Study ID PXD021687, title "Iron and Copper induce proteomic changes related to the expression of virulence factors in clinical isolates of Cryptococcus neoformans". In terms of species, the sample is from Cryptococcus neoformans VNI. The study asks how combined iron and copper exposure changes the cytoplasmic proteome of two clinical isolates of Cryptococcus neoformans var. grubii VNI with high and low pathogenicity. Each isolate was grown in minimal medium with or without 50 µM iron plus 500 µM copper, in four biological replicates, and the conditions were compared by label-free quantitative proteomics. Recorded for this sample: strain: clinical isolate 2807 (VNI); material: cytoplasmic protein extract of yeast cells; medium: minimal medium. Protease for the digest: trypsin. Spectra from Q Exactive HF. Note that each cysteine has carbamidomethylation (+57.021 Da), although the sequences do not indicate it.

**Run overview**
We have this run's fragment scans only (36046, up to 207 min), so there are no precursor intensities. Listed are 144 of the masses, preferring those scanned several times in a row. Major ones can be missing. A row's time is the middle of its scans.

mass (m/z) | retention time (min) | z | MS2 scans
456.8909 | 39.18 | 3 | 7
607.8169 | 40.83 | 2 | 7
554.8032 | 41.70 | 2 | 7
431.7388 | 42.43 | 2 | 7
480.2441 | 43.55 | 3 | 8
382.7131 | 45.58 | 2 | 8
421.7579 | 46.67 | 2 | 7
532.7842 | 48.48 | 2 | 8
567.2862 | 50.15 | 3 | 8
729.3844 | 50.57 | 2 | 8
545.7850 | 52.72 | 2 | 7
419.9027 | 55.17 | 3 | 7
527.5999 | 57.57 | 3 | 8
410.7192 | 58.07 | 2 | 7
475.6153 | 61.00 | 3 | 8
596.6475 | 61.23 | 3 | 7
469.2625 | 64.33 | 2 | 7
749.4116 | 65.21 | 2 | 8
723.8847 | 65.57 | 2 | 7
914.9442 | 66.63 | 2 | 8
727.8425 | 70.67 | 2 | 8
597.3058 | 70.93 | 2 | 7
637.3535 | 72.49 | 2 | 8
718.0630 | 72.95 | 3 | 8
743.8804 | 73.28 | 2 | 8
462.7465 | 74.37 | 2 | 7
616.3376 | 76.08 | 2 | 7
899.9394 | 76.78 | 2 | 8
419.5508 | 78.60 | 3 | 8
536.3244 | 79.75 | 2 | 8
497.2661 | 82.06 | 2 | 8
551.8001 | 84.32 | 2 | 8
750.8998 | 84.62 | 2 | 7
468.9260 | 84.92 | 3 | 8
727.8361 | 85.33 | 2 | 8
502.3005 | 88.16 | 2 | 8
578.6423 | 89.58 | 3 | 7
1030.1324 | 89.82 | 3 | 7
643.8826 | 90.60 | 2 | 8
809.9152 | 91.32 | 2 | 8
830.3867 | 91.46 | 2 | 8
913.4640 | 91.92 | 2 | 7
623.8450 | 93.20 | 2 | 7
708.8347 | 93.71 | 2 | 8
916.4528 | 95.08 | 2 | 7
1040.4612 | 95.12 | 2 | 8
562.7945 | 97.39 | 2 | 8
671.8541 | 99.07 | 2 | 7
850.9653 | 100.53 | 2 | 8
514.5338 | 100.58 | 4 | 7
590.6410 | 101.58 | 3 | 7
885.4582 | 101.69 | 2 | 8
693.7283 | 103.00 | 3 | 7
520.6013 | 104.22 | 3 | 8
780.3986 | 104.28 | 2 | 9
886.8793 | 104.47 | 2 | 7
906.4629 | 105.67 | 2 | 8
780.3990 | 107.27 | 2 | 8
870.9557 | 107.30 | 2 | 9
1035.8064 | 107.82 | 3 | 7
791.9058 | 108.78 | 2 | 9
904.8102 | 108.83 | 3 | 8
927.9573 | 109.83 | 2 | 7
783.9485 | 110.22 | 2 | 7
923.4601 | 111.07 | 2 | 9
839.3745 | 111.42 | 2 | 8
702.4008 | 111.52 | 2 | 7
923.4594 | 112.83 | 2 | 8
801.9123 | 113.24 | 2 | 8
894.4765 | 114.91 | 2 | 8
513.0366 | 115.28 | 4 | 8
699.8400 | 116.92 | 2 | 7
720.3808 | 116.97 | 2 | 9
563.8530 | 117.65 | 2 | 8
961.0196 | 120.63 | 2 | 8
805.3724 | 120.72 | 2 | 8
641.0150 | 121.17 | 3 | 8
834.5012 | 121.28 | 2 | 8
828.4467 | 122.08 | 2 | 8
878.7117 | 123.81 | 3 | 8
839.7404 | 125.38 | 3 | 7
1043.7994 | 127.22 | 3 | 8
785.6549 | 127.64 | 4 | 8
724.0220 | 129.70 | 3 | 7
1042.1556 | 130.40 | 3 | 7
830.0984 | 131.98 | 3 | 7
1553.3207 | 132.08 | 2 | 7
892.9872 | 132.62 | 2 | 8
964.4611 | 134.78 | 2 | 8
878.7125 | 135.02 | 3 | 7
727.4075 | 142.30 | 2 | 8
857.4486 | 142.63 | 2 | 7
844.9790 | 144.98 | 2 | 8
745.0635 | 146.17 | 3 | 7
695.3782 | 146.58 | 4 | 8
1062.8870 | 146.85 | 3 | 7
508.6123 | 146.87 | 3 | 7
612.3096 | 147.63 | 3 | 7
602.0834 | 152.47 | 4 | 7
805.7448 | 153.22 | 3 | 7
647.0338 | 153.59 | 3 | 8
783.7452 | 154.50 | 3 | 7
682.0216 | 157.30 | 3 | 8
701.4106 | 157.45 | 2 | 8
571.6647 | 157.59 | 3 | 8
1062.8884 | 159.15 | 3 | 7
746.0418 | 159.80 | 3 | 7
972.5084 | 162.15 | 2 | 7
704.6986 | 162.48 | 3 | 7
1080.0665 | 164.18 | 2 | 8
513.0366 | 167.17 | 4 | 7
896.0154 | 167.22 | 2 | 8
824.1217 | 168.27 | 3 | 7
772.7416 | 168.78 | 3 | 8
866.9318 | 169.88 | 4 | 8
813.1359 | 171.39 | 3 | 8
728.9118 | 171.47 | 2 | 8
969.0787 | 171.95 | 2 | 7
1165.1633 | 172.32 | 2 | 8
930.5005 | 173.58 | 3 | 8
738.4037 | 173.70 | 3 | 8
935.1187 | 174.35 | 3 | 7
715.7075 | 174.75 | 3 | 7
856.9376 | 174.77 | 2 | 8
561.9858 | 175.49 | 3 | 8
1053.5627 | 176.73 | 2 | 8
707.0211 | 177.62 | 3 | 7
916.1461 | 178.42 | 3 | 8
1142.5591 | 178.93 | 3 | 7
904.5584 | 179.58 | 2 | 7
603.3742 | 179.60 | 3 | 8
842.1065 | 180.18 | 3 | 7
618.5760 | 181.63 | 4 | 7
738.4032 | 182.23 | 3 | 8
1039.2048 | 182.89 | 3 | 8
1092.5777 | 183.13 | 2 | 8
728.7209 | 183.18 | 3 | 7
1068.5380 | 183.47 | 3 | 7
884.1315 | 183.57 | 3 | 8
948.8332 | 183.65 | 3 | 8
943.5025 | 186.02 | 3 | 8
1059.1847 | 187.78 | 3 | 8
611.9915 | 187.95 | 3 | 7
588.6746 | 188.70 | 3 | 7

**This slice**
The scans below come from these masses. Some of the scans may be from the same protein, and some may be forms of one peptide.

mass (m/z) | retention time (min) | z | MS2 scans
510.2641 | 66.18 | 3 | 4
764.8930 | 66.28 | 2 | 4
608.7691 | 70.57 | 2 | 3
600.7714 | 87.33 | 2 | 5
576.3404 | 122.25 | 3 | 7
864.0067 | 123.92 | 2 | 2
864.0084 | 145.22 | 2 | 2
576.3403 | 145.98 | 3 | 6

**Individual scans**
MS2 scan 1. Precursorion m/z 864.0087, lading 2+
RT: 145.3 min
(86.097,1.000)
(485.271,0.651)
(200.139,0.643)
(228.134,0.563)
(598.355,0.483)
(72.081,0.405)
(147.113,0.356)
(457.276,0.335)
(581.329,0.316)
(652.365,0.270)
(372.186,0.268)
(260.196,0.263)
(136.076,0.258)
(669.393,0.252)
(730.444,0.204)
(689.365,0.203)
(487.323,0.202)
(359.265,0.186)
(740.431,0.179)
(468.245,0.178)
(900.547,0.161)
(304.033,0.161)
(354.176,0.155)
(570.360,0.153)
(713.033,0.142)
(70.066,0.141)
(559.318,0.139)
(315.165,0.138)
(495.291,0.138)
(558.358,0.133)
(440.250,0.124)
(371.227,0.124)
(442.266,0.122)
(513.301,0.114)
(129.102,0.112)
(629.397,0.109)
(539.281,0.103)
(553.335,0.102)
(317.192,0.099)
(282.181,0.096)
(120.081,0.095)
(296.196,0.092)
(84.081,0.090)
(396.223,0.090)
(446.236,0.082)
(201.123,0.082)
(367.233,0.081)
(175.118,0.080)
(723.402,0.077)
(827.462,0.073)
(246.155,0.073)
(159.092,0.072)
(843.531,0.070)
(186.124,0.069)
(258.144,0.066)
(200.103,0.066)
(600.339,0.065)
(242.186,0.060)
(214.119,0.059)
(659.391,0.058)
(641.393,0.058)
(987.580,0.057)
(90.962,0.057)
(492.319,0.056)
Assigned peaks: y1 (147.113) | y2 (260.196) | y3 (359.265) | y4 (487.323) | y5 (558.358) | y6 (629.397) | y7 (730.444) | y8 (843.531) | y9 (900.547) | y10 (987.580) | b2 (228.134) | b3 (315.165) | b4 (372.186) | b5 (485.271) | b6 (598.355) | b7 (669.393) | b8 (740.431) | b9 (827.462) | y1-H2O (129.102) | y2-H2O (242.186) | y9-NH3^2 (442.266) | b4-H2O (354.176) | b5-NH3 (468.245) | b6-NH3 (581.329) | b7-NH3 (652.365) | b8-NH3 (723.402) | a2 (200.139) | a5 (457.276) | a6 (570.360) | a7 (641.393) | internal AQ (200.103) | internal IS (201.123) | internal ISG (258.144) | internal ISGL (371.227) | immonium V (72.081) | immonium K-NH3 (84.081) | immonium L/I (86.097)
Proposed peptides:
#1 NISGLLAASGITAAQVLK (confidence 0.99)
Source protein: Endoribonuclease L-PSP (CNAG_04066, J9VJH1)

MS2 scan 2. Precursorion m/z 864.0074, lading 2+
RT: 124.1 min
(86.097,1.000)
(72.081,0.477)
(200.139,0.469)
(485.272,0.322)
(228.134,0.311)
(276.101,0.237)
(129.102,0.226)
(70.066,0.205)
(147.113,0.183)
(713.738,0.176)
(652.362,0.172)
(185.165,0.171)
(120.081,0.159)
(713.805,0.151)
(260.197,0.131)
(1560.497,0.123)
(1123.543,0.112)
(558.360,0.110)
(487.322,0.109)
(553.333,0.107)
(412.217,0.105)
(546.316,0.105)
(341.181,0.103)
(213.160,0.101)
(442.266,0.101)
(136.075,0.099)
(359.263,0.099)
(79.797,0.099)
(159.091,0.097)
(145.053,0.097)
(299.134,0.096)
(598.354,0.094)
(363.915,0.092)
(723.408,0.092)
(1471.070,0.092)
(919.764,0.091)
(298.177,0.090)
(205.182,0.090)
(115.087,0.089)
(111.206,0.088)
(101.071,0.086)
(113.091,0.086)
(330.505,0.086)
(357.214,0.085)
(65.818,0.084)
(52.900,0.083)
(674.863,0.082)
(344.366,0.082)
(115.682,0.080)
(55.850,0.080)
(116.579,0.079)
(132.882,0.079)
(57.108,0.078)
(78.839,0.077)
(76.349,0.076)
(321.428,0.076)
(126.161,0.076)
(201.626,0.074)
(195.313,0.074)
The same precursor as scan 1, but 21 min earlier. The peaks in common include scan 1's b2, b5, b6, y1, y2, y3, y4 and y5.
Assigned peaks: y1 (147.113) | y2 (260.197) | y3 (359.263) | y4 (487.322) | y5 (558.360) | b2 (228.134) | b5 (485.272) | b6 (598.354) | y1-H2O (129.102) | y9-NH3^2 (442.266) | b7-NH3 (652.362) | b8-NH3 (723.408) | a2 (200.139) | internal VL-CO (185.165) | internal VL (213.160) | internal ITAA (357.214) | immonium V (72.081) | immonium L/I (86.097) | immonium Q (101.071)
Proposed peptides:
#1 NISGLLAASGITAAQVLK (confidence 0.90)
Source protein: Endoribonuclease L-PSP (CNAG_04066, J9VJH1)

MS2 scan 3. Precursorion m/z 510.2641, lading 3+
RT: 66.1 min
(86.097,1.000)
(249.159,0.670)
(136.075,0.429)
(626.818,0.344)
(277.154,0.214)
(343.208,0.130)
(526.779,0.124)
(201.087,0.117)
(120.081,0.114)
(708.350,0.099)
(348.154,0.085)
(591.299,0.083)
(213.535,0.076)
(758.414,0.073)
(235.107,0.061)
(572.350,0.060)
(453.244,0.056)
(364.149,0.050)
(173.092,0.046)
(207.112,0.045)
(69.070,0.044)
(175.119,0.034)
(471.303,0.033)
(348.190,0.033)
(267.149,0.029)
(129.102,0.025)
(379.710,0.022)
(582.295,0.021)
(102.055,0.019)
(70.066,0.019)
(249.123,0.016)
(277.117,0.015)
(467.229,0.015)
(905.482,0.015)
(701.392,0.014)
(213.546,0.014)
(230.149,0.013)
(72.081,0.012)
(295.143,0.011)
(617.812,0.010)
Assigned peaks: y1 (175.119) | y3 (343.208) | y4 (471.303) | y5 (572.350) | y6 (701.392) | y7 (758.414) | y7^2 (379.710) | y8 (905.482) | y8^2 (453.244) | y9^2 (526.779) | y10^2 (591.299) | y11^2 (626.818) | y12^2 (708.350) | b2 (277.154) | b3 (348.190) | y10-H2O^2 (582.295) | y11-H2O^2 (617.812) | a2 (249.159) | internal AE-CO (173.092) | internal AE (201.087) | internal YA-CO (207.112) | internal TK (230.149) | internal YA (235.107) | internal EF-CO (249.123) | internal FF-CO (267.149) | internal EF (277.117) | internal FF (295.143) | internal AEF (348.154) | internal YAE (364.149) | immonium P (70.066) | immonium L/I (86.097) | immonium E (102.055) | immonium F (120.081) | immonium Y (136.075)
Proposed peptides:
#1 IYAEFFGETKPAR (confidence 0.99)
Source protein: Endoribonuclease L-PSP (CNAG_04066, J9VJH1)

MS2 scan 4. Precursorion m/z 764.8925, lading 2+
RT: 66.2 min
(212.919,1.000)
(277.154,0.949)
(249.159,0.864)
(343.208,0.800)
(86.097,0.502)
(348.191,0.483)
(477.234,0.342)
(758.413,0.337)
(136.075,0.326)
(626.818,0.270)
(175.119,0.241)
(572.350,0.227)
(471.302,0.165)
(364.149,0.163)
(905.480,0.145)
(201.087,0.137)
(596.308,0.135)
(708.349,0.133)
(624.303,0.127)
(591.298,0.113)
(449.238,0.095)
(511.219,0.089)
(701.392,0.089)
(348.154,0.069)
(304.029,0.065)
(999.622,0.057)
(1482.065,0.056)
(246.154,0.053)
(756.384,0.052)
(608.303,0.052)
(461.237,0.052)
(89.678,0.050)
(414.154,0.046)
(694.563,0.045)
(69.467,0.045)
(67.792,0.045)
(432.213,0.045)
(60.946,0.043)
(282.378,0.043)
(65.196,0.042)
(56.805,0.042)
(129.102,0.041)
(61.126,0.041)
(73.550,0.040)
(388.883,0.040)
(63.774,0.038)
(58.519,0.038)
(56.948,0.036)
The same neutral mass as scan 3, in a different charge state and at about the same time. Recurring here: that scan's y4, y5, y6, y7, y8, y10^2, y11^2 and y12^2.
Assigned peaks: y1 (175.119) | y2 (246.154) | y3 (343.208) | y4 (471.302) | y5 (572.350) | y6 (701.392) | y7 (758.413) | y8 (905.480) | y10^2 (591.298) | y11^2 (626.818) | y12^2 (708.349) | b2 (277.154) | b3 (348.191) | b4 (477.234) | b5 (624.303) | a2 (249.159) | a4 (449.238) | a5 (596.308) | parent-NH3^2 (756.384) | internal AE (201.087) | internal AEF (348.154) | internal YAE (364.149) | internal YAEF (511.219) | immonium L/I (86.097) | immonium Y (136.075)
Proposed peptides:
#1 IYAEFFGETKPAR (confidence 0.99)
Source protein: Endoribonuclease L-PSP (CNAG_04066, J9VJH1)

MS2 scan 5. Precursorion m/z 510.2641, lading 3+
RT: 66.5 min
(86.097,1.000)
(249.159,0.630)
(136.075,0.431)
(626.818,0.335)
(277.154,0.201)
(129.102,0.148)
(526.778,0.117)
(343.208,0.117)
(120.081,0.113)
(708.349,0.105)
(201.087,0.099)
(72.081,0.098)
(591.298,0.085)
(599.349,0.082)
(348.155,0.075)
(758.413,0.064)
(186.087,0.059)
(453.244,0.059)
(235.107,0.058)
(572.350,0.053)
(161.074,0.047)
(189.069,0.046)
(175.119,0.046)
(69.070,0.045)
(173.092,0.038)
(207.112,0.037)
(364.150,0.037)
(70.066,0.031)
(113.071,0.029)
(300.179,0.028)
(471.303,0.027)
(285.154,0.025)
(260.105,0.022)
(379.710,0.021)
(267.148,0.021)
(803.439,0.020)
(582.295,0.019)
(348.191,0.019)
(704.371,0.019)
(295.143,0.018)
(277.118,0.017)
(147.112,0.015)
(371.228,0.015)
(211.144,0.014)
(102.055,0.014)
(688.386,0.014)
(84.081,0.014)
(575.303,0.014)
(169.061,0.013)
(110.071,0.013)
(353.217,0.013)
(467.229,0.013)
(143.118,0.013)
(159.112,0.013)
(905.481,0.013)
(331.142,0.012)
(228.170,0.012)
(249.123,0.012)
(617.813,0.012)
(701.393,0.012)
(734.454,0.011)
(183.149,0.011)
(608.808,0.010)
Same precursor as scan 3 and at about the same time. Shared peaks include scan 3's y7, y7^2, y8, y8^2, y9^2, y10^2, y11^2 and y12^2.
Assigned peaks: y1 (175.119) | y3 (343.208) | y4 (471.303) | y5 (572.350) | y6 (701.393) | y7 (758.413) | y7^2 (379.710) | y8 (905.481) | y8^2 (453.244) | y9^2 (526.778) | y10^2 (591.298) | y11^2 (626.818) | y12^2 (708.349) | b2 (277.154) | b3 (348.191) | y10-H2O^2 (582.295) | y11-H2O^2 (617.813) | a2 (249.159) | internal AE-CO (173.092) | internal AE (201.087) | internal YA-CO (207.112) | internal YA (235.107) | internal EF-CO (249.123) | internal FF-CO (267.148) | internal EF (277.118) | internal FF (295.143) | internal AEF (348.155) | internal YAE (364.150) | immonium P (70.066) | immonium K-NH3 (84.081) | immonium L/I (86.097) | immonium E (102.055) | immonium F (120.081) | immonium Y (136.075)
Proposed peptides:
#1 IYAEFFGETKPAR (confidence 0.99)
Source protein: Endoribonuclease L-PSP (CNAG_04066, J9VJH1)

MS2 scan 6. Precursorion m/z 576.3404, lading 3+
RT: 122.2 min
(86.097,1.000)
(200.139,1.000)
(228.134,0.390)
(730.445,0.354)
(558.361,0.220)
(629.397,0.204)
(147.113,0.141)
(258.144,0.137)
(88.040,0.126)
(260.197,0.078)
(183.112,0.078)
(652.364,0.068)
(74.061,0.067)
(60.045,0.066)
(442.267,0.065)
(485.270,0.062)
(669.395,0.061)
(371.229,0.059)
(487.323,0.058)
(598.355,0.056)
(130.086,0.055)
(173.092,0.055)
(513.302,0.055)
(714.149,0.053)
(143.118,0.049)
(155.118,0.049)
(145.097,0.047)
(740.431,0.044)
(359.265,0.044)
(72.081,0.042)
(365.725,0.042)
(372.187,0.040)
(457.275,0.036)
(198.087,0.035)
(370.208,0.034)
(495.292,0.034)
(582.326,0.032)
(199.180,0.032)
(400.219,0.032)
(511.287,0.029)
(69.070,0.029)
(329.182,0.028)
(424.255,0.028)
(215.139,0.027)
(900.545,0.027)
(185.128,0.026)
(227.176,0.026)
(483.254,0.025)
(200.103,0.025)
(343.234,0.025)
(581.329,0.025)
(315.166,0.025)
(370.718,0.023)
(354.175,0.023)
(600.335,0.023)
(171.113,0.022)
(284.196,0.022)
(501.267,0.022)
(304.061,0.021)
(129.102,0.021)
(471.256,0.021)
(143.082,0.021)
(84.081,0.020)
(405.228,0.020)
Same neutral mass as scan 2, at another charge, but 2 min earlier. The peaks in common include scan 2's b2, b5, b6, y1, y2, y3, y4 and y5.
Assigned peaks: y1 (147.113) | y1^2 (74.061) | y2 (260.197) | y3 (359.265) | y4 (487.323) | y5 (558.361) | y6 (629.397) | y7 (730.445) | y7^2 (365.725) | y9 (900.545) | b2 (228.134) | b3 (315.166) | b4 (372.187) | b5 (485.270) | b6 (598.355) | b7 (669.395) | b8 (740.431) | y1-H2O (129.102) | y1-NH3 (130.086) | y9-NH3^2 (442.267) | b4-H2O (354.175) | b6-NH3 (581.329) | b7-NH3 (652.364) | a2 (200.139) | a5 (457.275) | internal AA (143.082) | internal GL-CO (143.118) | internal TA-CO (145.097) | internal GL (171.113) | internal TA (173.092) | internal LA (185.128) | internal LL-CO (199.180) | internal AQ (200.103) | internal IT (215.139) | internal LL (227.176) | internal ISG (258.144) | internal GLL (284.196) | internal ASGI (329.182) | internal AAQV (370.208) | internal ISGL (371.229) | immonium S (60.045) | immonium V (72.081) | immonium K-NH3 (84.081) | immonium L/I (86.097)
Proposed peptides:
#1 NISGLLAASGITAAQVLK (confidence 0.99)
Source protein: Endoribonuclease L-PSP (CNAG_04066, J9VJH1)

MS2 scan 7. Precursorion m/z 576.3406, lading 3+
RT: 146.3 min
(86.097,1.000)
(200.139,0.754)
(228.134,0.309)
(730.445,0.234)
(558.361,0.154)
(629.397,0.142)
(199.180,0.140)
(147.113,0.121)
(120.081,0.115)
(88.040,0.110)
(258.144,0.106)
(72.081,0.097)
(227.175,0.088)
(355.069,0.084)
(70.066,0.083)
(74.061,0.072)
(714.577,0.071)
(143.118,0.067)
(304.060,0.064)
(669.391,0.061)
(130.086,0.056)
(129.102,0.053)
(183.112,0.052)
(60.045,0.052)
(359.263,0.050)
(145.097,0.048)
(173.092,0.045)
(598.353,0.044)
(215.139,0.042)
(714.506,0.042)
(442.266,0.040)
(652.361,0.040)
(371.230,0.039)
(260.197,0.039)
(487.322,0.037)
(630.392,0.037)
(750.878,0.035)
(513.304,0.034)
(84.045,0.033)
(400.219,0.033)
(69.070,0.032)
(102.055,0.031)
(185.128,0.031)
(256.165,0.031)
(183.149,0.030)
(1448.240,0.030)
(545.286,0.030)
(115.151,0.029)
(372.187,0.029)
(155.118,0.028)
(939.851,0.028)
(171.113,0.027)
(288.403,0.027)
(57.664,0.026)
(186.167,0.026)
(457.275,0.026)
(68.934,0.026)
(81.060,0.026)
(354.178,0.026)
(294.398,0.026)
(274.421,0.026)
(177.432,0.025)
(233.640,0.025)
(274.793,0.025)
Same neutral mass as scan 2, at another charge, but 22 min later. The peaks in common include that scan's b2, b6, y1, y2, y3, y4 and y5.
Assigned peaks: y1 (147.113) | y1^2 (74.061) | y2 (260.197) | y3 (359.263) | y4 (487.322) | y5 (558.361) | y6 (629.397) | y7 (730.445) | b2 (228.134) | b4 (372.187) | b6 (598.353) | b7 (669.391) | y1-H2O (129.102) | y1-NH3 (130.086) | y9-NH3^2 (442.266) | b4-H2O (354.178) | b7-NH3 (652.361) | a2 (200.139) | internal GL-CO (143.118) | internal TA-CO (145.097) | internal GL (171.113) | internal TA (173.092) | internal LA (185.128) | internal LL-CO (199.180) | internal IT (215.139) | internal LL (227.175) | internal LAA (256.165) | internal ISG (258.144) | internal ISGL (371.230) | immonium S (60.045) | immonium V (72.081) | immonium Q-NH3 (84.045) | immonium L/I (86.097)
Proposed peptides:
#1 NISGLLAASGITAAQVLK (confidence 0.99)
Source protein: Endoribonuclease L-PSP (CNAG_04066, J9VJH1)

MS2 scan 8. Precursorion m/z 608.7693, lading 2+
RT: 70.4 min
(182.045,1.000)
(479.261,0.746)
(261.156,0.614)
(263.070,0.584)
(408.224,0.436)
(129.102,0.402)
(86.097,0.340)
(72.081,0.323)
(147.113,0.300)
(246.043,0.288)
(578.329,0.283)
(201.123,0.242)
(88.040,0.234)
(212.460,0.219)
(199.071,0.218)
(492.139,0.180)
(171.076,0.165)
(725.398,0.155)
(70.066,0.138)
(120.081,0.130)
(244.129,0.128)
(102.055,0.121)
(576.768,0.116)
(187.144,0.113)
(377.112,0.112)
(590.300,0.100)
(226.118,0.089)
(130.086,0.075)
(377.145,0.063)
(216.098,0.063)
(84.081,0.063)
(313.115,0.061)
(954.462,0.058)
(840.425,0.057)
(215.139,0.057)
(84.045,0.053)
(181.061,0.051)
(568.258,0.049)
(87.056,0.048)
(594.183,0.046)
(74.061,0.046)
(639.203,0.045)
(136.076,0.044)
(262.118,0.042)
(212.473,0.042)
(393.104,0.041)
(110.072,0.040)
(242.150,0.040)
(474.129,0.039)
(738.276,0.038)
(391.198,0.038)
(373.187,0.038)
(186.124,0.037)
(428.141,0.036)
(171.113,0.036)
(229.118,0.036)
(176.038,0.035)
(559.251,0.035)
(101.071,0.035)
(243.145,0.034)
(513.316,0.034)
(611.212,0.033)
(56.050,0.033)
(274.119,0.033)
Assigned peaks: y1 (147.113) | y2 (261.156) | y3 (408.224) | y4 (479.261) | y5 (578.329) | y6 (725.398) | y7 (840.425) | y8 (954.462) | b2 (263.070) | b3 (377.112) | b4 (492.139) | b5 (639.203) | b6 (738.276) | y1-H2O (129.102) | y1-NH3 (130.086) | y2-H2O (243.145) | y2-NH3 (244.129) | y3-NH3 (391.198) | b2-CH4SO (199.071) | b3-CH4SO (313.115) | b4-CH4SO (428.141) | b4-H2O (474.129) | a1 (88.040) | a5 (611.212) | parent-CH4SO^2 (576.768) | internal VA (171.113) | internal FN (262.118) | internal NDF (377.145) | immonium V (72.081) | immonium K-NH3 (84.081) | immonium N (87.056) | immonium F (120.081)
Proposed peptides:
#1 DM(ox)NDFVAFNK (confidence 0.99)
Source protein: Endoribonuclease L-PSP (CNAG_04066, J9VJH1)

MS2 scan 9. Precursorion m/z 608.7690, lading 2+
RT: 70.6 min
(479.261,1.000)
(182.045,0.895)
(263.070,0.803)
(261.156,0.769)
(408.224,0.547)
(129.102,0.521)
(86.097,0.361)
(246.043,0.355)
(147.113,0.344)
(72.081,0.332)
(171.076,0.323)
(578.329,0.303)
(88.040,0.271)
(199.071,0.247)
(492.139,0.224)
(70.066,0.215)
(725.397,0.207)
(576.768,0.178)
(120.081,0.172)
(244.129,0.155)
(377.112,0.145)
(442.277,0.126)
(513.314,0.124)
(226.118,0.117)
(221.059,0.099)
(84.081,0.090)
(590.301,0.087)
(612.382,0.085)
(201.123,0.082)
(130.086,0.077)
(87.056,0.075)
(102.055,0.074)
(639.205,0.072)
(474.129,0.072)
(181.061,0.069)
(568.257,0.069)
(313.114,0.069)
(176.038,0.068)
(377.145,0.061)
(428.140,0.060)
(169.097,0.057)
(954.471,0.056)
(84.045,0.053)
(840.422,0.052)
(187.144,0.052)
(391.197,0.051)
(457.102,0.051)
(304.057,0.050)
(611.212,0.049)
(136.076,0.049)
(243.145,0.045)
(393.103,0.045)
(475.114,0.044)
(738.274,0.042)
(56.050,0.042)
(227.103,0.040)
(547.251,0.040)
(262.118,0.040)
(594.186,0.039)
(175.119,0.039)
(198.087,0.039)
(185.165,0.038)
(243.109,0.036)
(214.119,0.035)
Same precursor as scan 8 and at about the same time. Shared peaks include scan 8's y1, y2, y3, y4, y5, y6, y7 and y8.
Assigned peaks: y1 (147.113) | y2 (261.156) | y3 (408.224) | y4 (479.261) | y5 (578.329) | y6 (725.397) | y7 (840.422) | y8 (954.471) | b2 (263.070) | b3 (377.112) | b4 (492.139) | b5 (639.205) | b6 (738.274) | y1-H2O (129.102) | y1-NH3 (130.086) | y2-H2O (243.145) | y2-NH3 (244.129) | y3-NH3 (391.197) | b2-CH4SO (199.071) | b3-CH4SO (313.114) | b4-CH4SO (428.140) | b4-H2O (474.129) | b4-NH3 (475.114) | a1 (88.040) | a5 (611.212) | parent-CH4SO^2 (576.768) | internal FN (262.118) | internal NDF (377.145) | immonium V (72.081) | immonium K-NH3 (84.081) | immonium N (87.056) | immonium F (120.081)
Proposed peptides:
#1 DM(ox)NDFVAFNK (confidence 0.99)
Source protein: Endoribonuclease L-PSP (CNAG_04066, J9VJH1)

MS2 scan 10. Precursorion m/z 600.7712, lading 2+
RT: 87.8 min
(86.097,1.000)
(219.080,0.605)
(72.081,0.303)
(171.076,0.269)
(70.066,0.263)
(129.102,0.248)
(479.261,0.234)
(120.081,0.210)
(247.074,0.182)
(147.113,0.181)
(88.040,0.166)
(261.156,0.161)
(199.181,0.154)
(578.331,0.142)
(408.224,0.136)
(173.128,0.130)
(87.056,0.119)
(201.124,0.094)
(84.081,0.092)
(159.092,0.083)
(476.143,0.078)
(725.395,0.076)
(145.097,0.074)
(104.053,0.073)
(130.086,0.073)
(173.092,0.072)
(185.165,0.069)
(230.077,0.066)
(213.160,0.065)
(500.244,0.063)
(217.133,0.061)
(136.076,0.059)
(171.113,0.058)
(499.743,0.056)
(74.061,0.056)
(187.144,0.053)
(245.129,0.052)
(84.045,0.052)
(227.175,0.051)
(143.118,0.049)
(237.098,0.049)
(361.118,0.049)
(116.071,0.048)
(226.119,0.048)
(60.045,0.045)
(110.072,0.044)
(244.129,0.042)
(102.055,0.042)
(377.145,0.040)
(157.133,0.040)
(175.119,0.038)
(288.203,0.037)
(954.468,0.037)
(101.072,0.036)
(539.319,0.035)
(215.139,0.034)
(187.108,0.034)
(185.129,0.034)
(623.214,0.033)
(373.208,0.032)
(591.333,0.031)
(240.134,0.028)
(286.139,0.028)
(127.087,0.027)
Relative to scan 9, the neutral mass is about 16.00 Da lighter. The peaks in common include scan 9's y1, y2, y3, y4, y5, y6 and y8. Shifted by that mass: scan 9's b2 to 247.074, b3 to 361.118, b4 to 476.143, b5 to 623.214.
Assigned peaks: y1 (147.113) | y2 (261.156) | y3 (408.224) | y4 (479.261) | y5 (578.331) | y6 (725.395) | y8 (954.468) | b2 (247.074) | b3 (361.118) | b4 (476.143) | b5 (623.214) | y1-H2O (129.102) | y1-NH3 (130.086) | y2-NH3 (244.129) | a1 (88.040) | a2 (219.080) | internal VA-CO (143.118) | internal VA (171.113) | internal ND (230.077) | internal NDF (377.145) | immonium V (72.081) | immonium K-NH3 (84.081) | immonium N (87.056) | immonium M (104.053) | immonium F (120.081)
Proposed peptides:
#1 DMNDFVAFNK (confidence 0.99)
Source protein: Endoribonuclease L-PSP (CNAG_04066, J9VJH1)

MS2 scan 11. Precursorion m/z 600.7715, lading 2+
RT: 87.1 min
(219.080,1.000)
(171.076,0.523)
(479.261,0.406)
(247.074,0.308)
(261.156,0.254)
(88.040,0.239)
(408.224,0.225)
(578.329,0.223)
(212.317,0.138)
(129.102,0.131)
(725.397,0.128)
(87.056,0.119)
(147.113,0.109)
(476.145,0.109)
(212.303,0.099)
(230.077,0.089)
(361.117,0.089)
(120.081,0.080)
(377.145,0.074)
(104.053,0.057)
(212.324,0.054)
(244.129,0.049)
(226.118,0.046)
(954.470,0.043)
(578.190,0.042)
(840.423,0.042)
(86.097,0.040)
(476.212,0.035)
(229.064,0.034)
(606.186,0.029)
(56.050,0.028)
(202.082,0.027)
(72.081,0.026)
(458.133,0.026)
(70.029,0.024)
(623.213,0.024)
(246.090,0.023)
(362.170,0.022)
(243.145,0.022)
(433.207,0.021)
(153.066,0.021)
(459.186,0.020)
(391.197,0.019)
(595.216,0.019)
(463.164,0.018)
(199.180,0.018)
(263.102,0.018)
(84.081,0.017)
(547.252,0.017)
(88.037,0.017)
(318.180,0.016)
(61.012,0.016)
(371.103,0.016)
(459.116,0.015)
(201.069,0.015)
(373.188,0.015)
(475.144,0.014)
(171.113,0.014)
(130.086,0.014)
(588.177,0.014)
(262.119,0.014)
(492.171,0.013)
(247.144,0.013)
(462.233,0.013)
The same precursor as scan 10. Shared peaks include scan 10's b5, y1, y2, y3, y4, y5, y6 and y8.
Assigned peaks: y1 (147.113) | y2 (261.156) | y3 (408.224) | y4 (479.261) | y5 (578.329) | y6 (725.397) | y7 (840.423) | y8 (954.470) | b2 (247.074) | b3 (361.117) | b4 (476.145) | b5 (623.213) | y1-H2O (129.102) | y1-NH3 (130.086) | y2-H2O (243.145) | y2-NH3 (244.129) | y3-NH3 (391.197) | y4-NH3 (462.233) | b2-H2O (229.064) | b4-H2O (458.133) | b4-NH3 (459.116) | b5-NH3 (606.186) | a1 (88.040) | a2 (219.080) | a5 (595.216) | internal VA (171.113) | internal ND-CO (202.082) | internal ND (230.077) | internal MN (246.090) | internal FV (247.144) | internal FN (262.119) | internal DF (263.102) | internal FVA (318.180) | internal DFV (362.170) | internal NDF (377.145) | internal DFVA (433.207) | internal NDFV (476.212) | immonium V (72.081) | immonium K-NH3 (84.081) | immonium N (87.056) | immonium M (104.053) | immonium F (120.081)
Proposed peptides:
#1 DMNDFVAFNK (confidence 0.99)
Source protein: Endoribonuclease L-PSP (CNAG_04066, J9VJH1)

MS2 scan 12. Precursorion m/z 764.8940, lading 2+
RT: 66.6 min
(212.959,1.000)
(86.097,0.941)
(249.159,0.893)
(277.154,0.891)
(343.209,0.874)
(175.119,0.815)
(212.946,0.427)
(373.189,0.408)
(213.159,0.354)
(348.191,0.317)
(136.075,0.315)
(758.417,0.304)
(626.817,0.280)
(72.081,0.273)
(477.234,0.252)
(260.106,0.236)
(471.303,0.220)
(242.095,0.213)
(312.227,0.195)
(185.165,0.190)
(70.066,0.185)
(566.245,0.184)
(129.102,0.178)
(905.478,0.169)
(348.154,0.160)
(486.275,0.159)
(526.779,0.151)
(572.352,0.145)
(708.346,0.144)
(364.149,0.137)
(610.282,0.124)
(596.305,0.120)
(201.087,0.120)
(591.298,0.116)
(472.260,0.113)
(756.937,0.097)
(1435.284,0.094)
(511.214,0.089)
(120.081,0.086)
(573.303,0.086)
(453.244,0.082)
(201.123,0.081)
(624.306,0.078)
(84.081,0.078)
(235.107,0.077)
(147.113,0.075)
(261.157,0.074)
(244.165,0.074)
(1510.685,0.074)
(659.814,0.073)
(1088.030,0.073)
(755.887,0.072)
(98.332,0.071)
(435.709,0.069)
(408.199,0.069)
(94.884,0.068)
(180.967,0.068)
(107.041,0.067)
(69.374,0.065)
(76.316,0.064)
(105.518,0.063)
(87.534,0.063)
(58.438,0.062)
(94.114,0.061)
The same neutral mass as scan 3, at another charge. Shared peaks include that scan's y5, y7, y8, y8^2, y9^2, y10^2, y11^2 and y12^2.
Assigned peaks: y1 (175.119) | y3 (343.209) | y4 (471.303) | y5 (572.352) | y7 (758.417) | y8 (905.478) | y8^2 (453.244) | y9^2 (526.779) | y10^2 (591.298) | y11^2 (626.817) | y12^2 (708.346) | b2 (277.154) | b3 (348.191) | b4 (477.234) | b5 (624.306) | a2 (249.159) | a5 (596.305) | parent-H2O^2 (755.887) | internal AE (201.087) | internal YA (235.107) | internal AEF (348.154) | internal YAE (364.149) | internal YAEF (511.214) | immonium P (70.066) | immonium K-NH3 (84.081) | immonium L/I (86.097) | immonium F (120.081) | immonium Y (136.075)
Proposed peptides:
#1 IYAEFFGETKPAR (confidence 0.99)
Source protein: Endoribonuclease L-PSP (CNAG_04066, J9VJH1)

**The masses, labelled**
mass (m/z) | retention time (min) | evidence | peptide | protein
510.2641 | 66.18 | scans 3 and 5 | IYAEFFGETKPAR | Endoribonuclease L-PSP (J9VJH1)
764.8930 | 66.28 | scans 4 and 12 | IYAEFFGETKPAR | Endoribonuclease L-PSP (J9VJH1)
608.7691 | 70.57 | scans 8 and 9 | DM(ox)NDFVAFNK | Endoribonuclease L-PSP (J9VJH1)
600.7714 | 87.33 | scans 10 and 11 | DMNDFVAFNK | Endoribonuclease L-PSP (J9VJH1)
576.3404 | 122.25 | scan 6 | NISGLLAASGITAAQVLK | Endoribonuclease L-PSP (J9VJH1)
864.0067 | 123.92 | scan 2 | NISGLLAASGITAAQVLK | Endoribonuclease L-PSP (J9VJH1)
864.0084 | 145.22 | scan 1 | NISGLLAASGITAAQVLK | Endoribonuclease L-PSP (J9VJH1)
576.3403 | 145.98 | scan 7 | NISGLLAASGITAAQVLK | Endoribonuclease L-PSP (J9VJH1)

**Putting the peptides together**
- Scans 1, 2, 3, 4, 5, 6, 7, 8, 9, 10, 11 and 12: 3 peptides of Endoribonuclease L-PSP (CNAG_04066, J9VJH1). These scans cover residues 83-100 and 107-129 of its 153 residues.